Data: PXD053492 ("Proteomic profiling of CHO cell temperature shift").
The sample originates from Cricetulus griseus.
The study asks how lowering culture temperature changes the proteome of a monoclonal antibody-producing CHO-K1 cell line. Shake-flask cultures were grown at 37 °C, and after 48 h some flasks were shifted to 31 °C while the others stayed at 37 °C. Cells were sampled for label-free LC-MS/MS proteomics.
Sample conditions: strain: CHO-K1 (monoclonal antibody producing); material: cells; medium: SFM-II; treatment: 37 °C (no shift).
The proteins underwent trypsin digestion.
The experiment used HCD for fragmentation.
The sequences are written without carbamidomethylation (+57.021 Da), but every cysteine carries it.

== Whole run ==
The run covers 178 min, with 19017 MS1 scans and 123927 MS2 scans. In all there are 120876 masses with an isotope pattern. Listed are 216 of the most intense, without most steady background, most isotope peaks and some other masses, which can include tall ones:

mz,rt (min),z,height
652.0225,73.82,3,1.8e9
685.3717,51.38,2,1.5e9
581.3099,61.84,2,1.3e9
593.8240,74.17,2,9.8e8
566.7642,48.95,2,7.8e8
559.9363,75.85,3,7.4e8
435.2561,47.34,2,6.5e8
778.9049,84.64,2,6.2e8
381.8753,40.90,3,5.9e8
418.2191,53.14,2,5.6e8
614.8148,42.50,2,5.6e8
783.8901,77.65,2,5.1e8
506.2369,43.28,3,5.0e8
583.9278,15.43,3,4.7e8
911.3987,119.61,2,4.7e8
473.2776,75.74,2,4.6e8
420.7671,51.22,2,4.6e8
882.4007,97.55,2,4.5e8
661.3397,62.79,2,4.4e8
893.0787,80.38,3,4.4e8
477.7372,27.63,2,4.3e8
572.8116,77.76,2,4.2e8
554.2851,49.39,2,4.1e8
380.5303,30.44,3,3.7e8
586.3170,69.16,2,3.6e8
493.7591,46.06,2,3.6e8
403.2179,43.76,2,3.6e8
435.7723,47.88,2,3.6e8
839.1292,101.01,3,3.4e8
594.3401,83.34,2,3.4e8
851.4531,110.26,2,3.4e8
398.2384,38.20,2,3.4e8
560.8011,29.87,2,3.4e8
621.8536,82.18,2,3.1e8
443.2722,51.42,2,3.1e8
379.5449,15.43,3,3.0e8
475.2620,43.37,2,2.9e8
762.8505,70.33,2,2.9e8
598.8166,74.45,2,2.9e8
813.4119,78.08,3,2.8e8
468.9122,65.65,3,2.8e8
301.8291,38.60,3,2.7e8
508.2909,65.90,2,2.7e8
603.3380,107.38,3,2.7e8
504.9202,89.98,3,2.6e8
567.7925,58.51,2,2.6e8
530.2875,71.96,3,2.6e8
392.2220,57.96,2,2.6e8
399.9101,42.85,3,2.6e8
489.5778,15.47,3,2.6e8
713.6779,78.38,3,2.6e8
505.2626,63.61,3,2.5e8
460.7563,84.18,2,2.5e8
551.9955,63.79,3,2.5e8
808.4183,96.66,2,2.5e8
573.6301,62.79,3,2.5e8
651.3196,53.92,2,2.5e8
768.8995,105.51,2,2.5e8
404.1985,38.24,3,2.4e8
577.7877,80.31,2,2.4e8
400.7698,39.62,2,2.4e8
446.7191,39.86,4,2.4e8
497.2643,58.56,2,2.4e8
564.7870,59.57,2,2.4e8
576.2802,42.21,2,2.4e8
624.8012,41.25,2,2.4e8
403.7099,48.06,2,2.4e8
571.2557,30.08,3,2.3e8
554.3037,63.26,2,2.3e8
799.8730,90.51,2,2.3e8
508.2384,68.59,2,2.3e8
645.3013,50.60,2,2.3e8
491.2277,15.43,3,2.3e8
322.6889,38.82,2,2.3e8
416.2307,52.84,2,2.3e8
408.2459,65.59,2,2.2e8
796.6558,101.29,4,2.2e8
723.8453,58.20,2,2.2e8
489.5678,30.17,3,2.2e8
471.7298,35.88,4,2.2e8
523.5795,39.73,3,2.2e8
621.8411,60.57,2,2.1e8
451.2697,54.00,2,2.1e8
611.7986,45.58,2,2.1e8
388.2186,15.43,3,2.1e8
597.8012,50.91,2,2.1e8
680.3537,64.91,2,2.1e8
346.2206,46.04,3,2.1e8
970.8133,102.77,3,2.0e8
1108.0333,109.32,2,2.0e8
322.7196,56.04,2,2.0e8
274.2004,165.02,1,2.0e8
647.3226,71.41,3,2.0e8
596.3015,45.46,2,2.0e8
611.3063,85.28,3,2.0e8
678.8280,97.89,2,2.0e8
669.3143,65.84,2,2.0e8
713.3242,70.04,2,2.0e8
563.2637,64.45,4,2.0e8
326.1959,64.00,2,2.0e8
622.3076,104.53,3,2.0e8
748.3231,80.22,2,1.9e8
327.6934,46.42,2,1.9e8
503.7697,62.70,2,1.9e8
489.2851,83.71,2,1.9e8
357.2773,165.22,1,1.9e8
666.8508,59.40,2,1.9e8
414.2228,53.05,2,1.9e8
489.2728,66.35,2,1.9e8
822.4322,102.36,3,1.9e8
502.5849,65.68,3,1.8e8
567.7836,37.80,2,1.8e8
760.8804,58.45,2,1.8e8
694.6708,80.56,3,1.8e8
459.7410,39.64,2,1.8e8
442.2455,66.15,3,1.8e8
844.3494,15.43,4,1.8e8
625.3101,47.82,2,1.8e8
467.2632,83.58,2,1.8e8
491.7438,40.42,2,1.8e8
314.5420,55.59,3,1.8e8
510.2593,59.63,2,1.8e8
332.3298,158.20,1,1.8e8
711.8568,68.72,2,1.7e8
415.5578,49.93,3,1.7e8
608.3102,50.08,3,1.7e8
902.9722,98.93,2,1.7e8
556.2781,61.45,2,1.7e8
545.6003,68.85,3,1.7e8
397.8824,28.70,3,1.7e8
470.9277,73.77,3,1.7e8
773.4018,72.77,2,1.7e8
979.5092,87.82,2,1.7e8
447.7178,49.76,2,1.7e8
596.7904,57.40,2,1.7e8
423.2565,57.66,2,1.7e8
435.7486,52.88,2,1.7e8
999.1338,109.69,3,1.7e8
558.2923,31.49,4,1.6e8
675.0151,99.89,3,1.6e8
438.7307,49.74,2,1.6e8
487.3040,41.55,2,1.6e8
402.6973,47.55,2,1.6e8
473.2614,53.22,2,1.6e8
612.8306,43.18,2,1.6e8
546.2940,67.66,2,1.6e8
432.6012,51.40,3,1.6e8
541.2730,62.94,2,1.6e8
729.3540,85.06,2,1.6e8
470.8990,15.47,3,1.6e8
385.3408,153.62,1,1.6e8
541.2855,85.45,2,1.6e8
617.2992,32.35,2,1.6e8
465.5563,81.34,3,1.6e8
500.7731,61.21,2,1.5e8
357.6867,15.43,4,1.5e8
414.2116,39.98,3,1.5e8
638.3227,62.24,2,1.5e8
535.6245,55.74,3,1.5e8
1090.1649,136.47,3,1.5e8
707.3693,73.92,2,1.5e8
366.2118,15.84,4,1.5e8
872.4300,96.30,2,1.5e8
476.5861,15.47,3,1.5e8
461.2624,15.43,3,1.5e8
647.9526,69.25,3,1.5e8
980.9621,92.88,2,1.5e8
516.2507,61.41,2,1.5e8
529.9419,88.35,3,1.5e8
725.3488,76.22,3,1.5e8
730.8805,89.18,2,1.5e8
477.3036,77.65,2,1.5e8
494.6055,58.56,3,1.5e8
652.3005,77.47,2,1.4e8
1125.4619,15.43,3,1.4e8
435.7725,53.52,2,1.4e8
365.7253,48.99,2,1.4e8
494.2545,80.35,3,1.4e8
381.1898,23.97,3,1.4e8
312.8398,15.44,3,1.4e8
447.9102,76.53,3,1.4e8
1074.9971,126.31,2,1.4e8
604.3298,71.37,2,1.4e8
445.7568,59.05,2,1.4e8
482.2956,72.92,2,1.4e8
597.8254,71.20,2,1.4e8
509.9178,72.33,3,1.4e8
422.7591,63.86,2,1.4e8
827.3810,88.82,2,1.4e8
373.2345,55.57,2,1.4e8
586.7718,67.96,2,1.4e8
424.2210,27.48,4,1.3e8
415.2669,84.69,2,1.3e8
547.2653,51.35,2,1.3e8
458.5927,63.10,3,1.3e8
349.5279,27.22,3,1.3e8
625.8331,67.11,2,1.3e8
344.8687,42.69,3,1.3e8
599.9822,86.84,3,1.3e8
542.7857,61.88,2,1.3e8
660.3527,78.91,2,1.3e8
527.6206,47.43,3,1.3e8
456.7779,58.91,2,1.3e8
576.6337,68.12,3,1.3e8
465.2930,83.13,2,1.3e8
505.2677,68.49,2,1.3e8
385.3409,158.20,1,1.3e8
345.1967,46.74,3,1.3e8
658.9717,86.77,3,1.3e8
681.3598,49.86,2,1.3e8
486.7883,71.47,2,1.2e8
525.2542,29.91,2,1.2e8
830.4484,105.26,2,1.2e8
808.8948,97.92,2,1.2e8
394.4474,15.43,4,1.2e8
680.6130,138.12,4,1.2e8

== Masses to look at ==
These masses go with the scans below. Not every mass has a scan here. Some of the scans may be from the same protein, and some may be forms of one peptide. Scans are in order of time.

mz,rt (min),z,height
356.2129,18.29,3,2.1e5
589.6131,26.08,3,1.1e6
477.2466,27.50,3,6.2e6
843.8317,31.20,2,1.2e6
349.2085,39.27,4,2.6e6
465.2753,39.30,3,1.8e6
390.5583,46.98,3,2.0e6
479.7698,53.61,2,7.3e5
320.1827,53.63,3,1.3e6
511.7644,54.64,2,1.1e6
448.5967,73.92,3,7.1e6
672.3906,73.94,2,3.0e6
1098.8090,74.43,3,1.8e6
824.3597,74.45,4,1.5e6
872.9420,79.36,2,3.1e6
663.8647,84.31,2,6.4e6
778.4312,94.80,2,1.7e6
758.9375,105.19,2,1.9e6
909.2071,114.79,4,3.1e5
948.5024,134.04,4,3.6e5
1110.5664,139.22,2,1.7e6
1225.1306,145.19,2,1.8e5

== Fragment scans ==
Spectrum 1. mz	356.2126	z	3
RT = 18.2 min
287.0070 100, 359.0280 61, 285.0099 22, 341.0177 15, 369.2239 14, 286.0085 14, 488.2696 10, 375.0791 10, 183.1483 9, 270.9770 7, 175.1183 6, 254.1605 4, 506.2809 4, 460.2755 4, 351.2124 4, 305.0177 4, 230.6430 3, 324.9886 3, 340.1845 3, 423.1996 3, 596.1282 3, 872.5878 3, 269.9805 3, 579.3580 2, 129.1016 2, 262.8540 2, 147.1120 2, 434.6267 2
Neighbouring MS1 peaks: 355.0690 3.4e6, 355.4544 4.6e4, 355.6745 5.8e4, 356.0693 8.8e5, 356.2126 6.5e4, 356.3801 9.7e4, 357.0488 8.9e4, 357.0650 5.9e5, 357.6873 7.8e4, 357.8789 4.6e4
Peak annotations: y1 at 175.1183 | y3 at 369.2239 | y5 at 579.3580 | b2 at 254.1605 | b3 at 351.2124 | b4 at 488.2696 | a4 at 460.2755
Possible peptides:
1. RPPHPLPPR [very likely]

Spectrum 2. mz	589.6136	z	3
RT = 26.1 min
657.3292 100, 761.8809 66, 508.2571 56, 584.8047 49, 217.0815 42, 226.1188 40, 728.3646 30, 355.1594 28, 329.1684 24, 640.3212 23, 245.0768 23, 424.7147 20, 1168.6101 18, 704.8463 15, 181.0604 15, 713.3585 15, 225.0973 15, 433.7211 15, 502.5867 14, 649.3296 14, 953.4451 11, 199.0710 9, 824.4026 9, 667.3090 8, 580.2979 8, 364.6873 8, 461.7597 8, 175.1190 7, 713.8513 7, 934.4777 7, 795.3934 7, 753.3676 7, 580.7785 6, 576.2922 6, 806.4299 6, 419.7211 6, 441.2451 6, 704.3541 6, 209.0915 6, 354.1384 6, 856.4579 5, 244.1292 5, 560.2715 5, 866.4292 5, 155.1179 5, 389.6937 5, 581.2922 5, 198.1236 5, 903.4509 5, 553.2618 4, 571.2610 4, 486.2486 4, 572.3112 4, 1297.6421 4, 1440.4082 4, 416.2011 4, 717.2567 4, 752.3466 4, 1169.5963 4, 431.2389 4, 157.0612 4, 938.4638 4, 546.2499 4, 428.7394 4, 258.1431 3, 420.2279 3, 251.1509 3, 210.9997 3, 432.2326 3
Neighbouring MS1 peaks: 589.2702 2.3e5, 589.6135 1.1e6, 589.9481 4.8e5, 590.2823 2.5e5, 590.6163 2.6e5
Peak annotations: y1 at 175.1190 | y3 at 431.2389 | y4 at 560.2715 | y5 at 657.3292 | y5 2+ at 329.1684 | y6 at 728.3646 | y6 2+ at 364.6873 | y7 at 856.4579 | y7 2+ at 428.7394 | y10 at 1168.6101 | y10 2+ at 584.8047 | y11 at 1297.6421 | y11 2+ at 649.3296 | y12 2+ at 713.3585 | y13 2+ at 761.8809 | y13 3+ at 508.2571 | b2 at 245.0768 | y7-NH3 2+ at 420.2279 | y10-NH3 2+ at 576.2922 | y11-H2O 2+ at 640.3212 | y12-H2O 2+ at 704.3541 | y12-NH3 2+ at 704.8463 | y13-NH3 2+ at 753.3676 | a2 at 217.0815 | int. PQ-CO at 198.1236 | int. PQ at 226.1188 | int. EPQ at 355.1594 | int. PTNK at 441.2451 | int. PQEPT at 553.2618
Possible peptides:
1. DEPQEPTNKAPEQQR [near certain]

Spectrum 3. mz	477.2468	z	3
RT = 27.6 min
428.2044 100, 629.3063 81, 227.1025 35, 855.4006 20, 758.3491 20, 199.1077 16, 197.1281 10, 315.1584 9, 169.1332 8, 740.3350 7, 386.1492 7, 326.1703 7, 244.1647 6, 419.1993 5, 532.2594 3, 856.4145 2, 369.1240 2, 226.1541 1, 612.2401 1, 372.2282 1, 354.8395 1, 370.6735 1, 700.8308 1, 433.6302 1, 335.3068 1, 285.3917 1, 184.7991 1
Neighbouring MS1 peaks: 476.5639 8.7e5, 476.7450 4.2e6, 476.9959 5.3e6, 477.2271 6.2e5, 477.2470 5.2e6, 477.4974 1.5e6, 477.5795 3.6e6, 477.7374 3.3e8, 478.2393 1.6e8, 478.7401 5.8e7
Peak annotations: none
Possible peptides: unassigned

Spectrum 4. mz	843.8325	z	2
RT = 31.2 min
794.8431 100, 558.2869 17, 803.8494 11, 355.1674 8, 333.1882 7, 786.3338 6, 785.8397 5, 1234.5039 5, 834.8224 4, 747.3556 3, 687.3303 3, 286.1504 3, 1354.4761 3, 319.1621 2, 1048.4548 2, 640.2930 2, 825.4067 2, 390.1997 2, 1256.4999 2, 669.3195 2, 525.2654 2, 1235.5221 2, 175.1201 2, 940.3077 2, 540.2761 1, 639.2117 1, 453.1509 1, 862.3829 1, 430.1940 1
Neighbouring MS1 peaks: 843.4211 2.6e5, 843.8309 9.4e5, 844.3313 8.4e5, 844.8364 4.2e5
Peak annotations: y1 at 175.1201 | y3 at 333.1882 | y7 at 747.3556 | y8 at 862.3829 | y10 at 1048.4548 | y12 at 1234.5039 | b2 at 286.1504 | b3 at 453.1509 | b5 at 639.2117 | b8 at 940.3077 | b12 at 1354.4761 | b3-H3PO4 at 355.1674 | b12-H3PO4 at 1256.4999 | prec-H3PO4 2+ at 794.8431 | prec-H2O 2+ at 834.8224
Possible peptides:
1. RES(ph)GEGEDEVADSAR [near certain]

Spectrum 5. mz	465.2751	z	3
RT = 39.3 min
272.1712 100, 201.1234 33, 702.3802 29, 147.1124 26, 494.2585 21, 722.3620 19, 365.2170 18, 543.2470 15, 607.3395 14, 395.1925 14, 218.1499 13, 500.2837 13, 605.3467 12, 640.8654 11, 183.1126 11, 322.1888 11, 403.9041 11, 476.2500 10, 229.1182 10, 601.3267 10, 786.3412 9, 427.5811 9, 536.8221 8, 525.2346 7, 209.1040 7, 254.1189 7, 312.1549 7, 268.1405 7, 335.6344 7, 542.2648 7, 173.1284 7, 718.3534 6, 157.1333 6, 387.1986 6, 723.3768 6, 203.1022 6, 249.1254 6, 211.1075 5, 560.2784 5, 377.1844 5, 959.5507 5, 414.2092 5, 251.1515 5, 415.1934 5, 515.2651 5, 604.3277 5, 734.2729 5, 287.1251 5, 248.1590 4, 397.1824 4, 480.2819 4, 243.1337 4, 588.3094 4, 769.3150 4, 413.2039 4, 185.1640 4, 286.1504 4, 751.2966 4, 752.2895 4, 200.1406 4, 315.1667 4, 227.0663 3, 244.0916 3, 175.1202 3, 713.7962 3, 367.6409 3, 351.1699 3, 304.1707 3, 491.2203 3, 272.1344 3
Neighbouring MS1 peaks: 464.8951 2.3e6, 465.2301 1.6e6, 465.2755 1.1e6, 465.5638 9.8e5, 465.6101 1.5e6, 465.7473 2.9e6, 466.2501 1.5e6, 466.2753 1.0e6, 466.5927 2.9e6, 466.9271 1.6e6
Peak annotations: y1 at 147.1124 | y2 at 248.1590 | y5 at 604.3277 | y9 at 959.5507 | y9 2+ at 480.2819 | y10 2+ at 536.8221 | y11 2+ at 605.3467 | y11 3+ at 403.9041 | y12 2+ at 640.8654 | y12 3+ at 427.5811 | b3 at 322.1888 | b3-H2O at 304.1707 | a2 at 157.1333
Possible peptides:
1. IAHLAGVKDQLTK [very likely]
Likely co-fragmented peptide: EREQQDLEFAK, charge 3, m/z 464.90; its peaks: y2 at 218.1499 | b2 at 286.1504 | y3 at 365.2170 | b3 at 415.1934 | y4 at 494.2585 | b4 at 543.2470 | y5 at 607.3395

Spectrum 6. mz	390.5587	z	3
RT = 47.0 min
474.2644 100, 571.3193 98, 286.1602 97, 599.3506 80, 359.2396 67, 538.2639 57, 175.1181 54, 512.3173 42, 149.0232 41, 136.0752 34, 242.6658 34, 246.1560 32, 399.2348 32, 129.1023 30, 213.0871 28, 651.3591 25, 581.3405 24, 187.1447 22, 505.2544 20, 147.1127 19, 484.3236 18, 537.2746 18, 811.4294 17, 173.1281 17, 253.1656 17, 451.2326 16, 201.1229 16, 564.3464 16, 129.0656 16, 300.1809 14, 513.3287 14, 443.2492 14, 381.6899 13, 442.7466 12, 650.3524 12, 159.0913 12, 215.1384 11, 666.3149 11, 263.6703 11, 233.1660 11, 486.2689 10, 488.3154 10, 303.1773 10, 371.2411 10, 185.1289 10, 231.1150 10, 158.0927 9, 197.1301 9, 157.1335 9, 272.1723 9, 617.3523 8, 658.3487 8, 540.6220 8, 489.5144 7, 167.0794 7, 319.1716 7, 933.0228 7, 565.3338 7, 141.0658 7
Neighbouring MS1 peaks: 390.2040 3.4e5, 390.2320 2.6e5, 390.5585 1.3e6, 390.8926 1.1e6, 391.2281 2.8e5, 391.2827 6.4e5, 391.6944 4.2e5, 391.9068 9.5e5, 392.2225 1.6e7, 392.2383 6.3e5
Peak annotations: y1 at 175.1181 | y2 at 246.1560 | y3 at 359.2396 | y4 at 474.2644 | y5 at 571.3193 | y5 2+ at 286.1602 | y6 at 658.3487 | b3 at 399.2348 | b4 at 512.3173 | b5 at 599.3506 | b5 2+ at 300.1809 | b7 at 811.4294 | y1-NH3 at 158.0927 | b2-NH3 at 253.1656 | b5-H2O at 581.3405 | a3 at 371.2411 | a4 at 484.3236 | int. IA-CO at 157.1335 | int. LS-CO at 173.1281 | int. IA at 185.1289 | int. LS at 201.1229 | int. PD at 213.0871 | int. RELS at 486.2689
Possible peptides:
1. LRELSPDIAR [near certain]

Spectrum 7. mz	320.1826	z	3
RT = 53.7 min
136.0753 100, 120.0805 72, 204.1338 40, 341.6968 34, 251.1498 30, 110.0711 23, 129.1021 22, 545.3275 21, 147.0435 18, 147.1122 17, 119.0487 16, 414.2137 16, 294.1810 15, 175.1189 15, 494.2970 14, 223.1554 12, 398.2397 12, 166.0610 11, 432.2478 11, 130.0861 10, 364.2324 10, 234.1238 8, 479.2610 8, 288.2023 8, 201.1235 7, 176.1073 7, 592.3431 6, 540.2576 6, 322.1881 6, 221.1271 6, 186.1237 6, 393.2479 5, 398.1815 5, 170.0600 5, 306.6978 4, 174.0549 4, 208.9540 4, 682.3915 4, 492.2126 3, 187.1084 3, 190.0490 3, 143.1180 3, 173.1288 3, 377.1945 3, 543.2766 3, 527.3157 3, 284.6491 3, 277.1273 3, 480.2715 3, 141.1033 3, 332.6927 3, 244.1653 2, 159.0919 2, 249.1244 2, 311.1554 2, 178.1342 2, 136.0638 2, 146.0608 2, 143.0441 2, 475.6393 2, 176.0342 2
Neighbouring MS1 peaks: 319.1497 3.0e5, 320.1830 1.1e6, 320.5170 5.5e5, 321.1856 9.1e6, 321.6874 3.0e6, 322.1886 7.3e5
Peak annotations: y1 at 147.1122 | y2 at 204.1338 | y4 at 432.2478 | y5 at 545.3275 | y6 at 682.3915 | y6 2+ at 341.6968 | y7 2+ at 398.2397 | b3 at 414.2137 | y1-H2O at 129.1021 | y1-NH3 at 130.0861 | y2-H2O at 186.1237 | y2-NH3 at 187.1084 | y5-H2O at 527.3157 | y6-H2O 2+ at 332.6927 | int. LH-CO at 223.1554 | int. LH at 251.1498 | int. LHL at 364.2324 | int. HLLD at 479.2610 | immonium H at 110.0711 | immonium Y at 136.0753
Possible peptides:
1. YLHLLDGK [near certain]

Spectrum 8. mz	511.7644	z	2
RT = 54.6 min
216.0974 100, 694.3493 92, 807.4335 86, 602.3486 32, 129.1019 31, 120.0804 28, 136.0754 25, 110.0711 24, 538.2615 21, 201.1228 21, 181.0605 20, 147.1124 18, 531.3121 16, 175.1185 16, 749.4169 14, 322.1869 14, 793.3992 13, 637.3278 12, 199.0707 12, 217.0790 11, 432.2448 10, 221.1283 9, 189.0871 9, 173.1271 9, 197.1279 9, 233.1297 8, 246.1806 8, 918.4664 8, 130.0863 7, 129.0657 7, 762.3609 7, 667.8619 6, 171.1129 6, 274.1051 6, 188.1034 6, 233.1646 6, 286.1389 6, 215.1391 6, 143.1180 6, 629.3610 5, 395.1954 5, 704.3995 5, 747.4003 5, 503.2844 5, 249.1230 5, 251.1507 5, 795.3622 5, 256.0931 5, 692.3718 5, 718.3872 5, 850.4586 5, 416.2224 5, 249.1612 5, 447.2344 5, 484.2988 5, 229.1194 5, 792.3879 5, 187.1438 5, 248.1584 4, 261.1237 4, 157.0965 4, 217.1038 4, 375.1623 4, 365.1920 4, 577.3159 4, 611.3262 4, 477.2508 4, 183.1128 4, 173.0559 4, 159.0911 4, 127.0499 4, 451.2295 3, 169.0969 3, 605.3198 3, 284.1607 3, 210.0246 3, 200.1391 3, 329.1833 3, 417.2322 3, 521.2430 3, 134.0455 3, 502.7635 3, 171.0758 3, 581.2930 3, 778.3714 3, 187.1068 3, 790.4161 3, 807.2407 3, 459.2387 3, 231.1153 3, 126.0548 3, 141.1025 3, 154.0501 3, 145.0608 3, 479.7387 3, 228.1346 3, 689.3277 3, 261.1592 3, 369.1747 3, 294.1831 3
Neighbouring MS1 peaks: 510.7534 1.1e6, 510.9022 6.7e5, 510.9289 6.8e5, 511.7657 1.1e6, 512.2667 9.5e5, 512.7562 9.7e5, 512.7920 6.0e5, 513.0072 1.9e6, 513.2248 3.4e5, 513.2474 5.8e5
Peak annotations: y1 at 175.1185 | y2 at 322.1869 | y3 at 451.2295 | y4 at 538.2615 | y5 at 637.3278 | y6 at 694.3493 | y7 at 807.4335 | b2 at 216.0974 | b3 at 329.1833 | y4-NH3 2+ at 261.1237 | y8-NH3 at 918.4664 | b2-NH3 at 199.0707 | b4-NH3 at 369.1747 | a2 at 188.1034 | prec-H2O 2+ at 502.7635 | int. GV-CO at 129.1019 | int. IG-CO at 143.1180 | int. GV at 157.0965 | int. VS-H2O at 169.0969 | int. IG at 171.1129 | int. VS at 187.1068 | immonium F at 120.0804
Possible peptides:
1. SQIGVSEFR [near certain]

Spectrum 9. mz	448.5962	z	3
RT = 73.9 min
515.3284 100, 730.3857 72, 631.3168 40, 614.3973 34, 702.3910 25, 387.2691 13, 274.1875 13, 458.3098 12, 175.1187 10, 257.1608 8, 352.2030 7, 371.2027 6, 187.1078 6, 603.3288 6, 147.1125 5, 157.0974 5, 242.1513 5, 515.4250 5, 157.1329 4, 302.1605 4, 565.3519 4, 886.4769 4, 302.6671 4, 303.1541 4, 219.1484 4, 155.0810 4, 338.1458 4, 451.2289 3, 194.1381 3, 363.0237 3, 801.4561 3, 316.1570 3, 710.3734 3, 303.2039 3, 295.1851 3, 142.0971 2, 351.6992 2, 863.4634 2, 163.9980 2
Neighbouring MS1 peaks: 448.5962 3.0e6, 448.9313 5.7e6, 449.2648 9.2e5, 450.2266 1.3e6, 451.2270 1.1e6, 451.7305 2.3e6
Peak annotations: y1 at 175.1187 | y2 at 274.1875 | y3 at 387.2691 | y3 2+ at 194.1381 | y4 at 458.3098 | y5 at 515.3284 | y6 at 614.3973 | b3 at 371.2027 | b5 at 631.3168 | b6 at 730.3857 | b8 at 886.4769 | y2-NH3 at 257.1608 | b4-NH3 at 451.2289 | a2 at 187.1078 | a6 at 702.3910 | int. VG at 157.0974 | int. GAI at 242.1513
Possible peptides:
1. DVRPYVVGAIVR [near certain]

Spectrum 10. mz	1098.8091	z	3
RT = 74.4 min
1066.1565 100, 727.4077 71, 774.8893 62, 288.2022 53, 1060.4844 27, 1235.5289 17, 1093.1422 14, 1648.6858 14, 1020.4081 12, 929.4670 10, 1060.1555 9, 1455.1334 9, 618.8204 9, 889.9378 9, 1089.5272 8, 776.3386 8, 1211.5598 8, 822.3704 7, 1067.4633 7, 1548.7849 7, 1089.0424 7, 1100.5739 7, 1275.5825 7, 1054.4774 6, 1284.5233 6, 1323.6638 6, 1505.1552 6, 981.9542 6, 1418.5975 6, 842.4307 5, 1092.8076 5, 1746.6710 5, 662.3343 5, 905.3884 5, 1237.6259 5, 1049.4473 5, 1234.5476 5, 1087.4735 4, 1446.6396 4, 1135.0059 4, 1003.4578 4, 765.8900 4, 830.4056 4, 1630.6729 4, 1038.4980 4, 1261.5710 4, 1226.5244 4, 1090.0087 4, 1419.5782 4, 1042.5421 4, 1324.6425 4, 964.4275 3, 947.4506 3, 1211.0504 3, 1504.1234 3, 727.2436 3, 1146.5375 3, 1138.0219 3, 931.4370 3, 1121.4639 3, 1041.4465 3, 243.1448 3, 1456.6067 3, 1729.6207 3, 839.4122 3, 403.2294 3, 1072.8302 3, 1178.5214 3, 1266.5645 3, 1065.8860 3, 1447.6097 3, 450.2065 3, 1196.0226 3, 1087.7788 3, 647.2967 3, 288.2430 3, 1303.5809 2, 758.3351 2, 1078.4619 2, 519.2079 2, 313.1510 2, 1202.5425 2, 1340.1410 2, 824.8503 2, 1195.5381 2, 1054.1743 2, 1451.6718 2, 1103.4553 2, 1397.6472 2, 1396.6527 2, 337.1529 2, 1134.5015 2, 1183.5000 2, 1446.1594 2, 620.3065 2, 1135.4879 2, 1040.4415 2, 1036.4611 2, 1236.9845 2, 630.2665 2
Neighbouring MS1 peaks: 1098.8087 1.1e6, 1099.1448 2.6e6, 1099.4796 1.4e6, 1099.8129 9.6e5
Peak annotations: y2 at 288.2022 | y3 at 403.2294 | y6 at 727.4077 | y7 at 842.4307 | y8 at 929.4670 | y9 at 1042.5421 | y11 2+ at 618.8204 | y12 at 1323.6638 | y12 2+ at 662.3343 | y15 at 1548.7849 | y15 2+ at 774.8893 | y16 2+ at 839.4122 | y17 2+ at 889.9378 | y18 2+ at 947.4506 | y20 2+ at 1087.4735 | y21 2+ at 1138.0219 | y22 2+ at 1195.5381 | b5 at 519.2079 | b6 at 647.2967 | b7 at 776.3386 | b8 at 905.3884 | b9 at 1020.4081 | b10 at 1121.4639 | b11 at 1234.5476 | b15 at 1746.6710 | b22 2+ at 1183.5000 | b24 2+ at 1284.5233 | b28 2+ at 1504.1234 | y15-H2O 2+ at 765.8900 | y16-H2O 2+ at 830.4056 | y19-H3PO4 2+ at 981.9542 | y20-H3PO4 2+ at 1038.4980 | y21-H3PO4 2+ at 1089.0424 | y22-H3PO4 2+ at 1146.5375 | y23-H3PO4 2+ at 1211.0504 | y24-H3PO4 2+ at 1275.5825 | y26-H3PO4 2+ at 1396.6527 | b6-NH3 at 630.2665 | b7-H2O at 758.3351 | b10-H2O at 1103.4553 | b12-H3PO4 at 1303.5809 | b13-H3PO4 at 1418.5975 | b15-H3PO4 at 1648.6858 | b15-NH3 at 1729.6207 | b15-H3PO4 2+ at 824.8503 | b20-H3PO4 2+ at 1049.4473 | b22-H3PO4 2+ at 1134.5015 | b24-H3PO4 2+ at 1235.5289 | b28-H3PO4 2+ at 1455.1334 | prec-H3PO4 3+ at 1066.1565 | prec-H2O 3+ at 1092.8076 | prec-NH3 3+ at 1093.1422 | int. NK at 243.1448 | int. PGAS at 313.1510 | int. PGASH at 450.2065 | b22-H3PO4 2+ M+1 at 1135.0059 | y23-H3PO4 2+ M+1 at 1211.5598
Possible peptides:
1. STSENKEEDTLS(ph)DTEPGASHGLSDPNLDLR [near certain]

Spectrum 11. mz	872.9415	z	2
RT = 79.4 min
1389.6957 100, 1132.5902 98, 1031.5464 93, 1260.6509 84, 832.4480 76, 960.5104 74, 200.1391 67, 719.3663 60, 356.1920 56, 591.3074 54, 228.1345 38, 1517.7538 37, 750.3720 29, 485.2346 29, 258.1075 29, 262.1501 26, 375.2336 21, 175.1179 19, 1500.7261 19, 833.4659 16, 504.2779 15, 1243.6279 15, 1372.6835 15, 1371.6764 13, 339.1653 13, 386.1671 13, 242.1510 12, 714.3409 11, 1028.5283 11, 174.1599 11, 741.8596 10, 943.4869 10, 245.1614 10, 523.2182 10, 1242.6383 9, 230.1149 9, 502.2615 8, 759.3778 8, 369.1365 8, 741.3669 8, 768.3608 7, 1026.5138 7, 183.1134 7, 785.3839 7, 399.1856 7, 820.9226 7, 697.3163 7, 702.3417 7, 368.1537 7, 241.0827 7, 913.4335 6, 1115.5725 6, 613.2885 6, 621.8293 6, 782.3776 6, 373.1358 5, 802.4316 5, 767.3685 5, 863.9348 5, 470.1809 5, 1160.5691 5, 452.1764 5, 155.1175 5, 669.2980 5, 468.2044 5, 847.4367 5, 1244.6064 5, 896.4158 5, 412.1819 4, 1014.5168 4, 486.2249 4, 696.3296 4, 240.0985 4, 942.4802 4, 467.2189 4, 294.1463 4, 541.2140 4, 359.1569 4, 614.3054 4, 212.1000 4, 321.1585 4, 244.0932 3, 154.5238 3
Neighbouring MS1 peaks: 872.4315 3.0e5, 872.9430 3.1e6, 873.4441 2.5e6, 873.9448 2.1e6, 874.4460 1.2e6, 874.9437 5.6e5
Peak annotations: y1 at 175.1179 | y2 at 262.1501 | y3 at 375.2336 | y4 at 504.2779 | y5 at 591.3074 | y6 at 719.3663 | y7 at 832.4480 | y8 at 960.5104 | y9 at 1031.5464 | y10 at 1132.5902 | y11 at 1260.6509 | y12 at 1389.6957 | y13 at 1517.7538 | y13 2+ at 759.3778 | b2 at 228.1345 | b3 at 356.1920 | b4 at 485.2346 | b5 at 613.2885 | b6 at 714.3409 | b7 at 785.3839 | b8 at 913.4335 | b9 at 1026.5138 | y6-NH3 at 702.3417 | y8-NH3 at 943.4869 | y9-NH3 at 1014.5168 | y10-NH3 at 1115.5725 | y11-H2O at 1242.6383 | y11-NH3 at 1243.6279 | y11-H2O 2+ at 621.8293 | y12-H2O at 1371.6764 | y13-NH3 at 1500.7261 | y13-H2O 2+ at 750.3720 | b3-NH3 at 339.1653 | b4-H2O at 467.2189 | b4-NH3 at 468.2044 | b6-H2O at 696.3296 | b6-NH3 at 697.3163 | b7-H2O at 767.3685 | b8-NH3 at 896.4158 | a2 at 200.1391 | prec-H2O 2+ at 863.9348 | int. QT at 230.1149 | int. QE-H2O at 240.0985 | int. LQ at 242.1510 | int. QE at 258.1075 | int. EQT at 359.1569 | int. QEQ-H2O at 368.1537 | int. QEQ at 386.1671 | y12-H2O M+1 at 1372.6835
Possible peptides:
1. NLQEQTAQLQSELSR [near certain]

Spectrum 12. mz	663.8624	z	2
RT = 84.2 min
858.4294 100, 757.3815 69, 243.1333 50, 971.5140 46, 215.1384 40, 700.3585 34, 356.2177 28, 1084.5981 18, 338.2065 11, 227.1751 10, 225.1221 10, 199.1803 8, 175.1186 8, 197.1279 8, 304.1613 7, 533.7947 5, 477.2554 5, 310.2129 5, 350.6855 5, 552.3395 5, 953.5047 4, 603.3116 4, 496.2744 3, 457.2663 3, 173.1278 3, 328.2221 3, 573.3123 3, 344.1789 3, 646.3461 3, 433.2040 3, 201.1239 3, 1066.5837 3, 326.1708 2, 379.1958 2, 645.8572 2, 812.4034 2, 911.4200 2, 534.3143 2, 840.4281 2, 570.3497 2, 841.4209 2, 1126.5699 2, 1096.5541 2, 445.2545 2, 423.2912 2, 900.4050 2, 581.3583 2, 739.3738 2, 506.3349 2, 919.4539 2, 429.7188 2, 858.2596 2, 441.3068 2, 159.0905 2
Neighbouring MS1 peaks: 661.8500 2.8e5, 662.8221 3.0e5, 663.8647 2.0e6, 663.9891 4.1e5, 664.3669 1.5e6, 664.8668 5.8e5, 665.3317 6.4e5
Peak annotations: y1 at 175.1186 | y2 at 304.1613 | y3 at 433.2040 | y5 at 603.3116 | y6 at 700.3585 | y6 2+ at 350.6855 | y7 at 757.3815 | y7 2+ at 379.1958 | y8 at 858.4294 | y8 2+ at 429.7188 | y9 at 971.5140 | y10 at 1084.5981 | b2 at 243.1333 | b3 at 356.2177 | b5 at 570.3497 | y7-H2O at 739.3738 | y9-H2O at 953.5047 | y9-H2O 2+ at 477.2554 | y10-H2O at 1066.5837 | y10-H2O 2+ at 533.7947 | b2-H2O at 225.1221 | b3-H2O at 338.2065 | b5-H2O at 552.3395 | a2 at 215.1384 | a3 at 328.2221 | int. LL-CO at 199.1803 | int. LL at 227.1751 | int. LLLT at 441.3068
Possible peptides:
1. ELLLTGPGLEER [near certain]

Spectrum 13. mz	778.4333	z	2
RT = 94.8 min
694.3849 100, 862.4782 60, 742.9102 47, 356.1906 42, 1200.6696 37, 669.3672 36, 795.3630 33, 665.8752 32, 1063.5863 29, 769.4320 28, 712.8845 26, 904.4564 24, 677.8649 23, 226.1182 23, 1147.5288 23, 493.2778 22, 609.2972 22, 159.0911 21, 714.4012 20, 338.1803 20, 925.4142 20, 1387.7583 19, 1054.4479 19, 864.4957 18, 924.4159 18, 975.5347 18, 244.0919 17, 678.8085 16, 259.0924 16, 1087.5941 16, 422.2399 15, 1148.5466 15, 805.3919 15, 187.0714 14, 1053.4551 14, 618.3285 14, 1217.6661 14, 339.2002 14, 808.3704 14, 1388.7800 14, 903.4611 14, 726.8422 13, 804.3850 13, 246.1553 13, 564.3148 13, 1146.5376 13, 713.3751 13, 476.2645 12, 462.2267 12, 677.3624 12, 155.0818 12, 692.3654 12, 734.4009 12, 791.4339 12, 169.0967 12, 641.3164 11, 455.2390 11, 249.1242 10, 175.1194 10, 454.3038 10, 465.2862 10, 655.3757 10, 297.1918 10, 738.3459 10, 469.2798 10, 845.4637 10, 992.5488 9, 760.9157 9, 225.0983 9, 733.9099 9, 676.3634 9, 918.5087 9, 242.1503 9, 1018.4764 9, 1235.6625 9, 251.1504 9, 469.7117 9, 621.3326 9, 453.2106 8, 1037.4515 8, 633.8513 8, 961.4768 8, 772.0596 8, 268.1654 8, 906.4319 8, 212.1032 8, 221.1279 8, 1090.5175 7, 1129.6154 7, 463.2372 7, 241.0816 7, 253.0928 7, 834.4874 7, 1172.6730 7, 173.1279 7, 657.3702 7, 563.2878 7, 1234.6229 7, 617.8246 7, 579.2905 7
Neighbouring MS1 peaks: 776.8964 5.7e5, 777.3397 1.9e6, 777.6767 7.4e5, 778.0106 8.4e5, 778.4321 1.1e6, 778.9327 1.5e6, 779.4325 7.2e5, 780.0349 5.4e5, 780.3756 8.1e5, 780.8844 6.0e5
Peak annotations: y3 at 356.1906 | y4 at 469.2798 | y6 at 694.3849 | y8 at 864.4957 | y9 at 992.5488 | y10 at 1063.5863 | y13 2+ at 665.8752 | y14 at 1387.7583 | y15 2+ at 742.9102 | b2 at 169.0967 | b3 at 226.1182 | b6 at 493.2778 | b7 at 564.3148 | b8 at 692.3654 | b10 at 862.4782 | b12 at 1087.5941 | b13 at 1200.6696 | b14 2+ at 669.3672 | b15 2+ at 712.8845 | y3-H2O at 338.1803 | y6-NH3 at 677.3624 | y9-NH3 at 975.5347 | y13-NH3 2+ at 657.3702 | y15-H2O 2+ at 733.9099 | y15-NH3 2+ at 734.4009 | b10-NH3 at 845.4637 | a13 at 1172.6730 | prec-H2O 2+ at 769.4320 | int. PG at 155.0818 | int. GPG at 212.1032 | int. HS at 225.0983 | int. QL at 242.1503 | int. LH at 251.1504 | int. PGL at 268.1654 | int. LPQ at 339.2002 | int. PGPGL at 422.2399 | int. PQLHS at 563.2878
Possible peptides:
1. APGPGLAQGLPQLHSL [near certain]

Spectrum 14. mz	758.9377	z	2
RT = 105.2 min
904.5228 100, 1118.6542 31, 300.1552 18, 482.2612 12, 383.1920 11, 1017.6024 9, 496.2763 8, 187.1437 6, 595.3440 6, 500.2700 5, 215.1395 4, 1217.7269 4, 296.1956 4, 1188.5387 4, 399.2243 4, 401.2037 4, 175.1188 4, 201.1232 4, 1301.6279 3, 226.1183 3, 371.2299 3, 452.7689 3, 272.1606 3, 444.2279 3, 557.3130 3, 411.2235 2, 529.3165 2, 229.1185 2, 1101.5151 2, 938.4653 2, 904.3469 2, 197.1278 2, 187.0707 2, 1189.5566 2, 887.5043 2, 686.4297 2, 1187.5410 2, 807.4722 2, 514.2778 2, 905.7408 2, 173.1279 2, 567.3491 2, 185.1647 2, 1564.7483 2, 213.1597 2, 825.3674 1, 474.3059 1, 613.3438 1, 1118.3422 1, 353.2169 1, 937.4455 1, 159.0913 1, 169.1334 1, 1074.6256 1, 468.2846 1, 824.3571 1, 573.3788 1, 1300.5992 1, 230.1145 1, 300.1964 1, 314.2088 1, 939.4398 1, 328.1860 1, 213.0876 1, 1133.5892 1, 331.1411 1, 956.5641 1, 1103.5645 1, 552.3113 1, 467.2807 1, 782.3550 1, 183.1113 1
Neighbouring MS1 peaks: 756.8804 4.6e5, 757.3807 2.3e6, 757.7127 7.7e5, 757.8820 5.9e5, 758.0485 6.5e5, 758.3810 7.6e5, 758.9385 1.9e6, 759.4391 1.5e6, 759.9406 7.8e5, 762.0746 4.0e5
Peak annotations: y1 at 175.1188 | y4 at 474.3059 | y5 at 573.3788 | y7 at 807.4722 | y8 at 904.5228 | y8 2+ at 452.7689 | y9 at 1017.6024 | y10 at 1118.6542 | y11 at 1217.7269 | b2 at 187.0707 | b3 at 300.1552 | b4 at 399.2243 | b5 at 500.2700 | y8-NH3 at 887.5043 | b5-H2O at 482.2612 | b6-H2O at 595.3440 | a3 at 272.1606 | a4 at 371.2299 | int. VT-CO at 173.1279 | int. VT-H2O at 183.1113 | int. LV-CO at 185.1647 | int. TI-CO at 187.1437 | int. TI-H2O at 197.1278 | int. VT at 201.1232 | int. LV at 213.1597 | int. TI at 215.1395 | int. DL at 229.1185 | int. LVT-H2O at 296.1956 | int. LVT at 314.2088 | int. DLV at 328.1860
Possible peptides:
1. ADLVTIPAYVTVVR [near certain]

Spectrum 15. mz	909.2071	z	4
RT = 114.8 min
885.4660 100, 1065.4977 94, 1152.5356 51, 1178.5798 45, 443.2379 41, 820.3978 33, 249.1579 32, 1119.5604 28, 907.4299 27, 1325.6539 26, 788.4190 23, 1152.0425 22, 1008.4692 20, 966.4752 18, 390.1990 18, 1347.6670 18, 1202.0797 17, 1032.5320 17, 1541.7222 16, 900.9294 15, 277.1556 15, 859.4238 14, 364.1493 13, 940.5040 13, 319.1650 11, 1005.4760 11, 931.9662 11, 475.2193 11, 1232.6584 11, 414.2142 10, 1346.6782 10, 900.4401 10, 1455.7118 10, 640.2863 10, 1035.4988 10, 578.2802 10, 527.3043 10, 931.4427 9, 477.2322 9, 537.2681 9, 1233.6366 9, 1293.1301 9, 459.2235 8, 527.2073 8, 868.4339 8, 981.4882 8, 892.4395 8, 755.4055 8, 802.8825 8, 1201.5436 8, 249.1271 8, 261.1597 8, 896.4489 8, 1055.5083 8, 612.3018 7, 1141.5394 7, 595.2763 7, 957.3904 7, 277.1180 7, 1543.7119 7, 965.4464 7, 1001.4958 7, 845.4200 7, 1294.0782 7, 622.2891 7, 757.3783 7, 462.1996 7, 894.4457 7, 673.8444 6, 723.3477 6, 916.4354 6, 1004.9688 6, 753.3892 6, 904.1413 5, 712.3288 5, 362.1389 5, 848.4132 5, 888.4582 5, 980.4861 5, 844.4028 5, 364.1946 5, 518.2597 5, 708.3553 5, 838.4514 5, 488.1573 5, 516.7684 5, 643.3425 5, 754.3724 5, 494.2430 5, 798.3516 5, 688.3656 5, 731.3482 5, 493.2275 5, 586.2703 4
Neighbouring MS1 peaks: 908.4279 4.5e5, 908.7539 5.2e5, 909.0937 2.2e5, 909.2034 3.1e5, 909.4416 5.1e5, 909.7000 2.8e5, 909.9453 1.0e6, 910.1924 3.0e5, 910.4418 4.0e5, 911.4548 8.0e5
Peak annotations: y4 at 477.2322 | y5 at 578.2802 | y7 at 788.4190 | y8 at 885.4660 | y8 2+ at 443.2379 | y9 at 1032.5320 | y9 2+ at 516.7684 | y10 at 1119.5604 | y11 at 1232.6584 | b2 at 277.1556 | b3 at 414.2142 | b4 at 527.3043 | b6 at 755.4055 | b11 at 1346.6782 | b11 2+ at 673.8444 | b17 2+ at 1001.4958 | b20 2+ at 1152.0425 | y4-H2O at 459.2235 | y8-NH3 at 868.4339 | y17-H2O 2+ at 900.9294 | b23-NH3 2+ at 1293.1301 | a2 at 249.1579 | b20 2+ M+1 at 1152.5356
Possible peptides:
1. YLHLLDGKENYPCLVDAEGDVISFPPITNSEK [very likely]
Likely co-fragmented peptide: LYSEFLGTSPWFAGDK, charge 2, m/z 909.44; its peaks: y3 at 319.1650 | y4 at 390.1990 | b4 at 493.2275 | y5 at 537.2681 | y6 at 723.3477 | b6 at 753.3892 | y7 at 820.3978 | y8 at 907.4299 | y10 at 1065.4977 | y12 at 1325.6539

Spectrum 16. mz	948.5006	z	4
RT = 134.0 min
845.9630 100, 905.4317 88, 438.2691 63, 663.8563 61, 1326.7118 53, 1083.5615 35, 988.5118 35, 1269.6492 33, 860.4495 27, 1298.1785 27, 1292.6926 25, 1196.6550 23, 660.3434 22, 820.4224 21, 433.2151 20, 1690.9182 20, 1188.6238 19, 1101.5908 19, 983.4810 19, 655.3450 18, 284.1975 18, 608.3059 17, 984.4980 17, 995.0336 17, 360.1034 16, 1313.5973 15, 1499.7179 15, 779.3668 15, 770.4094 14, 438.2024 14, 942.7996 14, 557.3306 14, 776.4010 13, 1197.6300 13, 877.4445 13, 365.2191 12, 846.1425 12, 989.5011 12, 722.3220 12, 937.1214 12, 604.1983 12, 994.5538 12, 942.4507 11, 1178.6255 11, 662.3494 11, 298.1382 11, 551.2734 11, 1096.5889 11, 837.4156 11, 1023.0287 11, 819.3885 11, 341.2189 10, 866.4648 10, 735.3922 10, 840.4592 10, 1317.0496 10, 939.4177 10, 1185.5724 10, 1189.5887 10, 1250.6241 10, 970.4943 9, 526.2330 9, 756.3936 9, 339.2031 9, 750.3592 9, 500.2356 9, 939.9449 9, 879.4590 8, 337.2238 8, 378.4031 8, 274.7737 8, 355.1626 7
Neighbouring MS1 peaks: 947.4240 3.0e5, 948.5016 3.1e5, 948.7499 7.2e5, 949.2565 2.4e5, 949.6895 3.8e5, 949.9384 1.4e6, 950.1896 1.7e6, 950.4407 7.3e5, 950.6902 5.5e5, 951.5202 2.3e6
Peak annotations: y4 at 433.2151 | y6 at 660.3434 | y8 at 860.4495 | y9 at 988.5118 | y10 at 1101.5908 | y12 at 1326.7118 | y12 2+ at 663.8563 | y16 at 1690.9182 | y16 2+ at 845.9630 | y20 2+ at 1023.0287 | y26 2+ at 1298.1785 | b8 at 770.4094 | b11 at 1083.5615 | b12 at 1196.6550 | y7-NH3 at 756.3936 | y9-H2O at 970.4943 | y12-NH3 2+ at 655.3450 | b9-NH3 at 866.4648 | b12-H2O at 1178.6255 | int. PAE at 298.1382 | int. LPQ at 339.2031 | int. LNL at 341.2189 | int. GPAE at 355.1626 | int. LPPG at 365.2191
Possible peptides:
1. VLDLSGNALEALPPGEGLGPAEPPGLPQLQSLNLSGNR [very likely]

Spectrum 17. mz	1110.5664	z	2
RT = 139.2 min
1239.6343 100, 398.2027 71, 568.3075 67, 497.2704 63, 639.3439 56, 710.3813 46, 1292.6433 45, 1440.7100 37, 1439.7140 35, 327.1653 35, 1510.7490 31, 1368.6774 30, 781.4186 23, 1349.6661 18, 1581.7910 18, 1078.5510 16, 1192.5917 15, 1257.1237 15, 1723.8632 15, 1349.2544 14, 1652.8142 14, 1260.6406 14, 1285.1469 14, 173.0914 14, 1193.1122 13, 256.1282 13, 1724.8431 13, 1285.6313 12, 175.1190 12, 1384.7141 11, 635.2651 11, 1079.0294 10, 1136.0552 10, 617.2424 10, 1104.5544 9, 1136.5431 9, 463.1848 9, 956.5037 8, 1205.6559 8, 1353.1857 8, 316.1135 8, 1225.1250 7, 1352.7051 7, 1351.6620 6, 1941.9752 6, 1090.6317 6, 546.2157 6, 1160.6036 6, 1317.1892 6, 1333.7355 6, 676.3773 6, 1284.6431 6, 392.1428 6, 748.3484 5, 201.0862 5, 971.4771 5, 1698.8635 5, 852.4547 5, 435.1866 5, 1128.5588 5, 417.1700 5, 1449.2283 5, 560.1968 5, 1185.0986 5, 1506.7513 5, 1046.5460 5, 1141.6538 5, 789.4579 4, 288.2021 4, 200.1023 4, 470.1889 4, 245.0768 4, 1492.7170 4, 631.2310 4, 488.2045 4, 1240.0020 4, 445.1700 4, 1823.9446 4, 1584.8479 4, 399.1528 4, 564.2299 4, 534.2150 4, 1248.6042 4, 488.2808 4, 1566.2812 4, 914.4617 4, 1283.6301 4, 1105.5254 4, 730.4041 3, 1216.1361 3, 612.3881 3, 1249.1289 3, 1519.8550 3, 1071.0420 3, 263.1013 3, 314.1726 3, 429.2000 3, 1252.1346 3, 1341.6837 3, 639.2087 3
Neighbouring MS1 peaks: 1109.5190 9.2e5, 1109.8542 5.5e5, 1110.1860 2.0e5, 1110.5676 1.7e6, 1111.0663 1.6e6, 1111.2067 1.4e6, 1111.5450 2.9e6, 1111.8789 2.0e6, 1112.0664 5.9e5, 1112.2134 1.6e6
Peak annotations: y1 at 175.1190 | y4 at 488.2808 | y6 at 730.4041 | y8 at 956.5037 | y10 at 1239.6343 | y11 at 1368.6774 | y12 at 1439.7140 | y13 at 1510.7490 | y14 at 1581.7910 | y15 at 1652.8142 | y16 at 1723.8632 | b3 at 256.1282 | b4 at 327.1653 | b5 at 398.2027 | b6 at 497.2704 | b7 at 568.3075 | b8 at 639.3439 | b9 at 710.3813 | b10 at 781.4186 | b11 at 852.4547 | b13 at 1078.5510 | int. AE at 201.0862 | int. ELA at 314.1726 | y12 M+1 at 1440.7100
Possible peptides:
1. (ac)-AAAAAVAAAAAEPWPELELAER [near certain]
Likely co-fragmented peptide: TAFDEAIAELDTLNEDSYKDSTLIM(ox)QLLR, charge 3, m/z 1111.21; its peaks: b2 at 173.0914 | y2 at 288.2021 | b4 at 435.1866 | b5 at 564.2299 | b6 at 635.2651 | y5 at 676.3773 | b7 at 748.3484 | y6 at 789.4579 | y9 at 1090.6317 | y10 at 1205.6559 | y14 at 1698.8635

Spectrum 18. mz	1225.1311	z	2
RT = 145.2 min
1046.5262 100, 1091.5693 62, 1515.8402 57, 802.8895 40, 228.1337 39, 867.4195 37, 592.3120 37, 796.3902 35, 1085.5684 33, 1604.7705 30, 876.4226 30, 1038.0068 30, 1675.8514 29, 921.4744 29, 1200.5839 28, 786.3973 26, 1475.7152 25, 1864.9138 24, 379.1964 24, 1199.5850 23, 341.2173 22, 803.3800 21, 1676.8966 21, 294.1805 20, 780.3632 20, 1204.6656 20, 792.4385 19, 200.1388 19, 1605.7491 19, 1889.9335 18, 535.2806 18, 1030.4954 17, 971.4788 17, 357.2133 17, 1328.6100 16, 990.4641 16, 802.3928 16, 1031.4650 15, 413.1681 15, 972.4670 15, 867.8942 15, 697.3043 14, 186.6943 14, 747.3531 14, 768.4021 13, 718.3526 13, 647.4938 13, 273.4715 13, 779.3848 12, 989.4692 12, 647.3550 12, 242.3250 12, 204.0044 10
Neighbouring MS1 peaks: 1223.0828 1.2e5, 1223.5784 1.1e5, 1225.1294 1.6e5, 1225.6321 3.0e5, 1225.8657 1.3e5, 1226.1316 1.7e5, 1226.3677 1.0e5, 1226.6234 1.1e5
Peak annotations: none
Possible peptides: no confident match

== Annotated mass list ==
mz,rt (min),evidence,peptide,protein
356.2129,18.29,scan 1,RPPHPLPPR,Tpr
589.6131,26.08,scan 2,DEPQEPTNKAPEQQR,Tpr
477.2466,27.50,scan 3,no label,-
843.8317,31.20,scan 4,RES(ph)GEGEDEVADSAR,Leucine rich repeat containing 47 (A0A8C2M7L6)
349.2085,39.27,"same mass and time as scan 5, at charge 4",IAHLAGVKDQLTK,Tpr
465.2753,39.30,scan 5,IAHLAGVKDQLTK,Tpr
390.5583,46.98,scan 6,LRELSPDIAR,Leucine rich repeat containing 47 (A0A8C2M7L6)
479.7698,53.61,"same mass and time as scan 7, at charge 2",YLHLLDGK,Leucine rich repeat containing 47 (A0A8C2M7L6)
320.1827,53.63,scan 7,YLHLLDGK,Leucine rich repeat containing 47 (A0A8C2M7L6)
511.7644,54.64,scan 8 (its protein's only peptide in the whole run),SQIGVSEFR,Slc39a14 (rests on one peptide)
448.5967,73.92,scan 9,DVRPYVVGAIVR,Leucine rich repeat containing 47 (A0A8C2M7L6)
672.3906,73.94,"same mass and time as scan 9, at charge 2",DVRPYVVGAIVR,Leucine rich repeat containing 47 (A0A8C2M7L6)
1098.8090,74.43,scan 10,STSENKEEDTLS(ph)DTEPGASHGLSDPNLDLR,Leucine rich repeat containing 47 (A0A8C2M7L6)
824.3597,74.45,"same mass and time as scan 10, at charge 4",STSENKEEDTLS(ph)DTEPGASHGLSDPNLDLR,Leucine rich repeat containing 47 (A0A8C2M7L6)
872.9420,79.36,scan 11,NLQEQTAQLQSELSR,Tpr
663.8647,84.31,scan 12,ELLLTGPGLEER,Leucine rich repeat containing 47 (A0A8C2M7L6)
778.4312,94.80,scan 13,APGPGLAQGLPQLHSL,Leucine rich repeat containing 47 (A0A8C2M7L6)
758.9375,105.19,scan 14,ADLVTIPAYVTVVR,Leucine rich repeat containing 47 (A0A8C2M7L6)
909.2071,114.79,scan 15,YLHLLDGKENYPCLVDAEGDVISFPPITNSEK,Leucine rich repeat containing 47 (A0A8C2M7L6)
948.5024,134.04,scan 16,VLDLSGNALEALPPGEGLGPAEPPGLPQLQSLNLSGNR,Leucine rich repeat containing 47 (A0A8C2M7L6)
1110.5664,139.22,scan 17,(ac)-AAAAAVAAAAAEPWPELELAER,Leucine rich repeat containing 47 (A0A8C2M7L6)
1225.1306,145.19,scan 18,no label,-

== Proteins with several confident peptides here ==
- Scans 1, 2, 5 and 11: 4 peptides of Nucleoprotein TPR (Tpr, A0A8C2MUJ2). These scans cover residues 1583-1597, 1634-1646, 1699-1713 and 2144-2152 of its 2431 residues.
- Scans 4, 6, 7, 9, 10, 12, 13, 14, 15, 16 and 17: 11 peptides of Leucine rich repeat containing 47 (A0A8C2M7L6). These scans cover residues 58-79, 84-95, 126-141, 164-201, 252-261, 350-364, 389-400, 496-527, 567-596 and 627-640 of its 640 residues.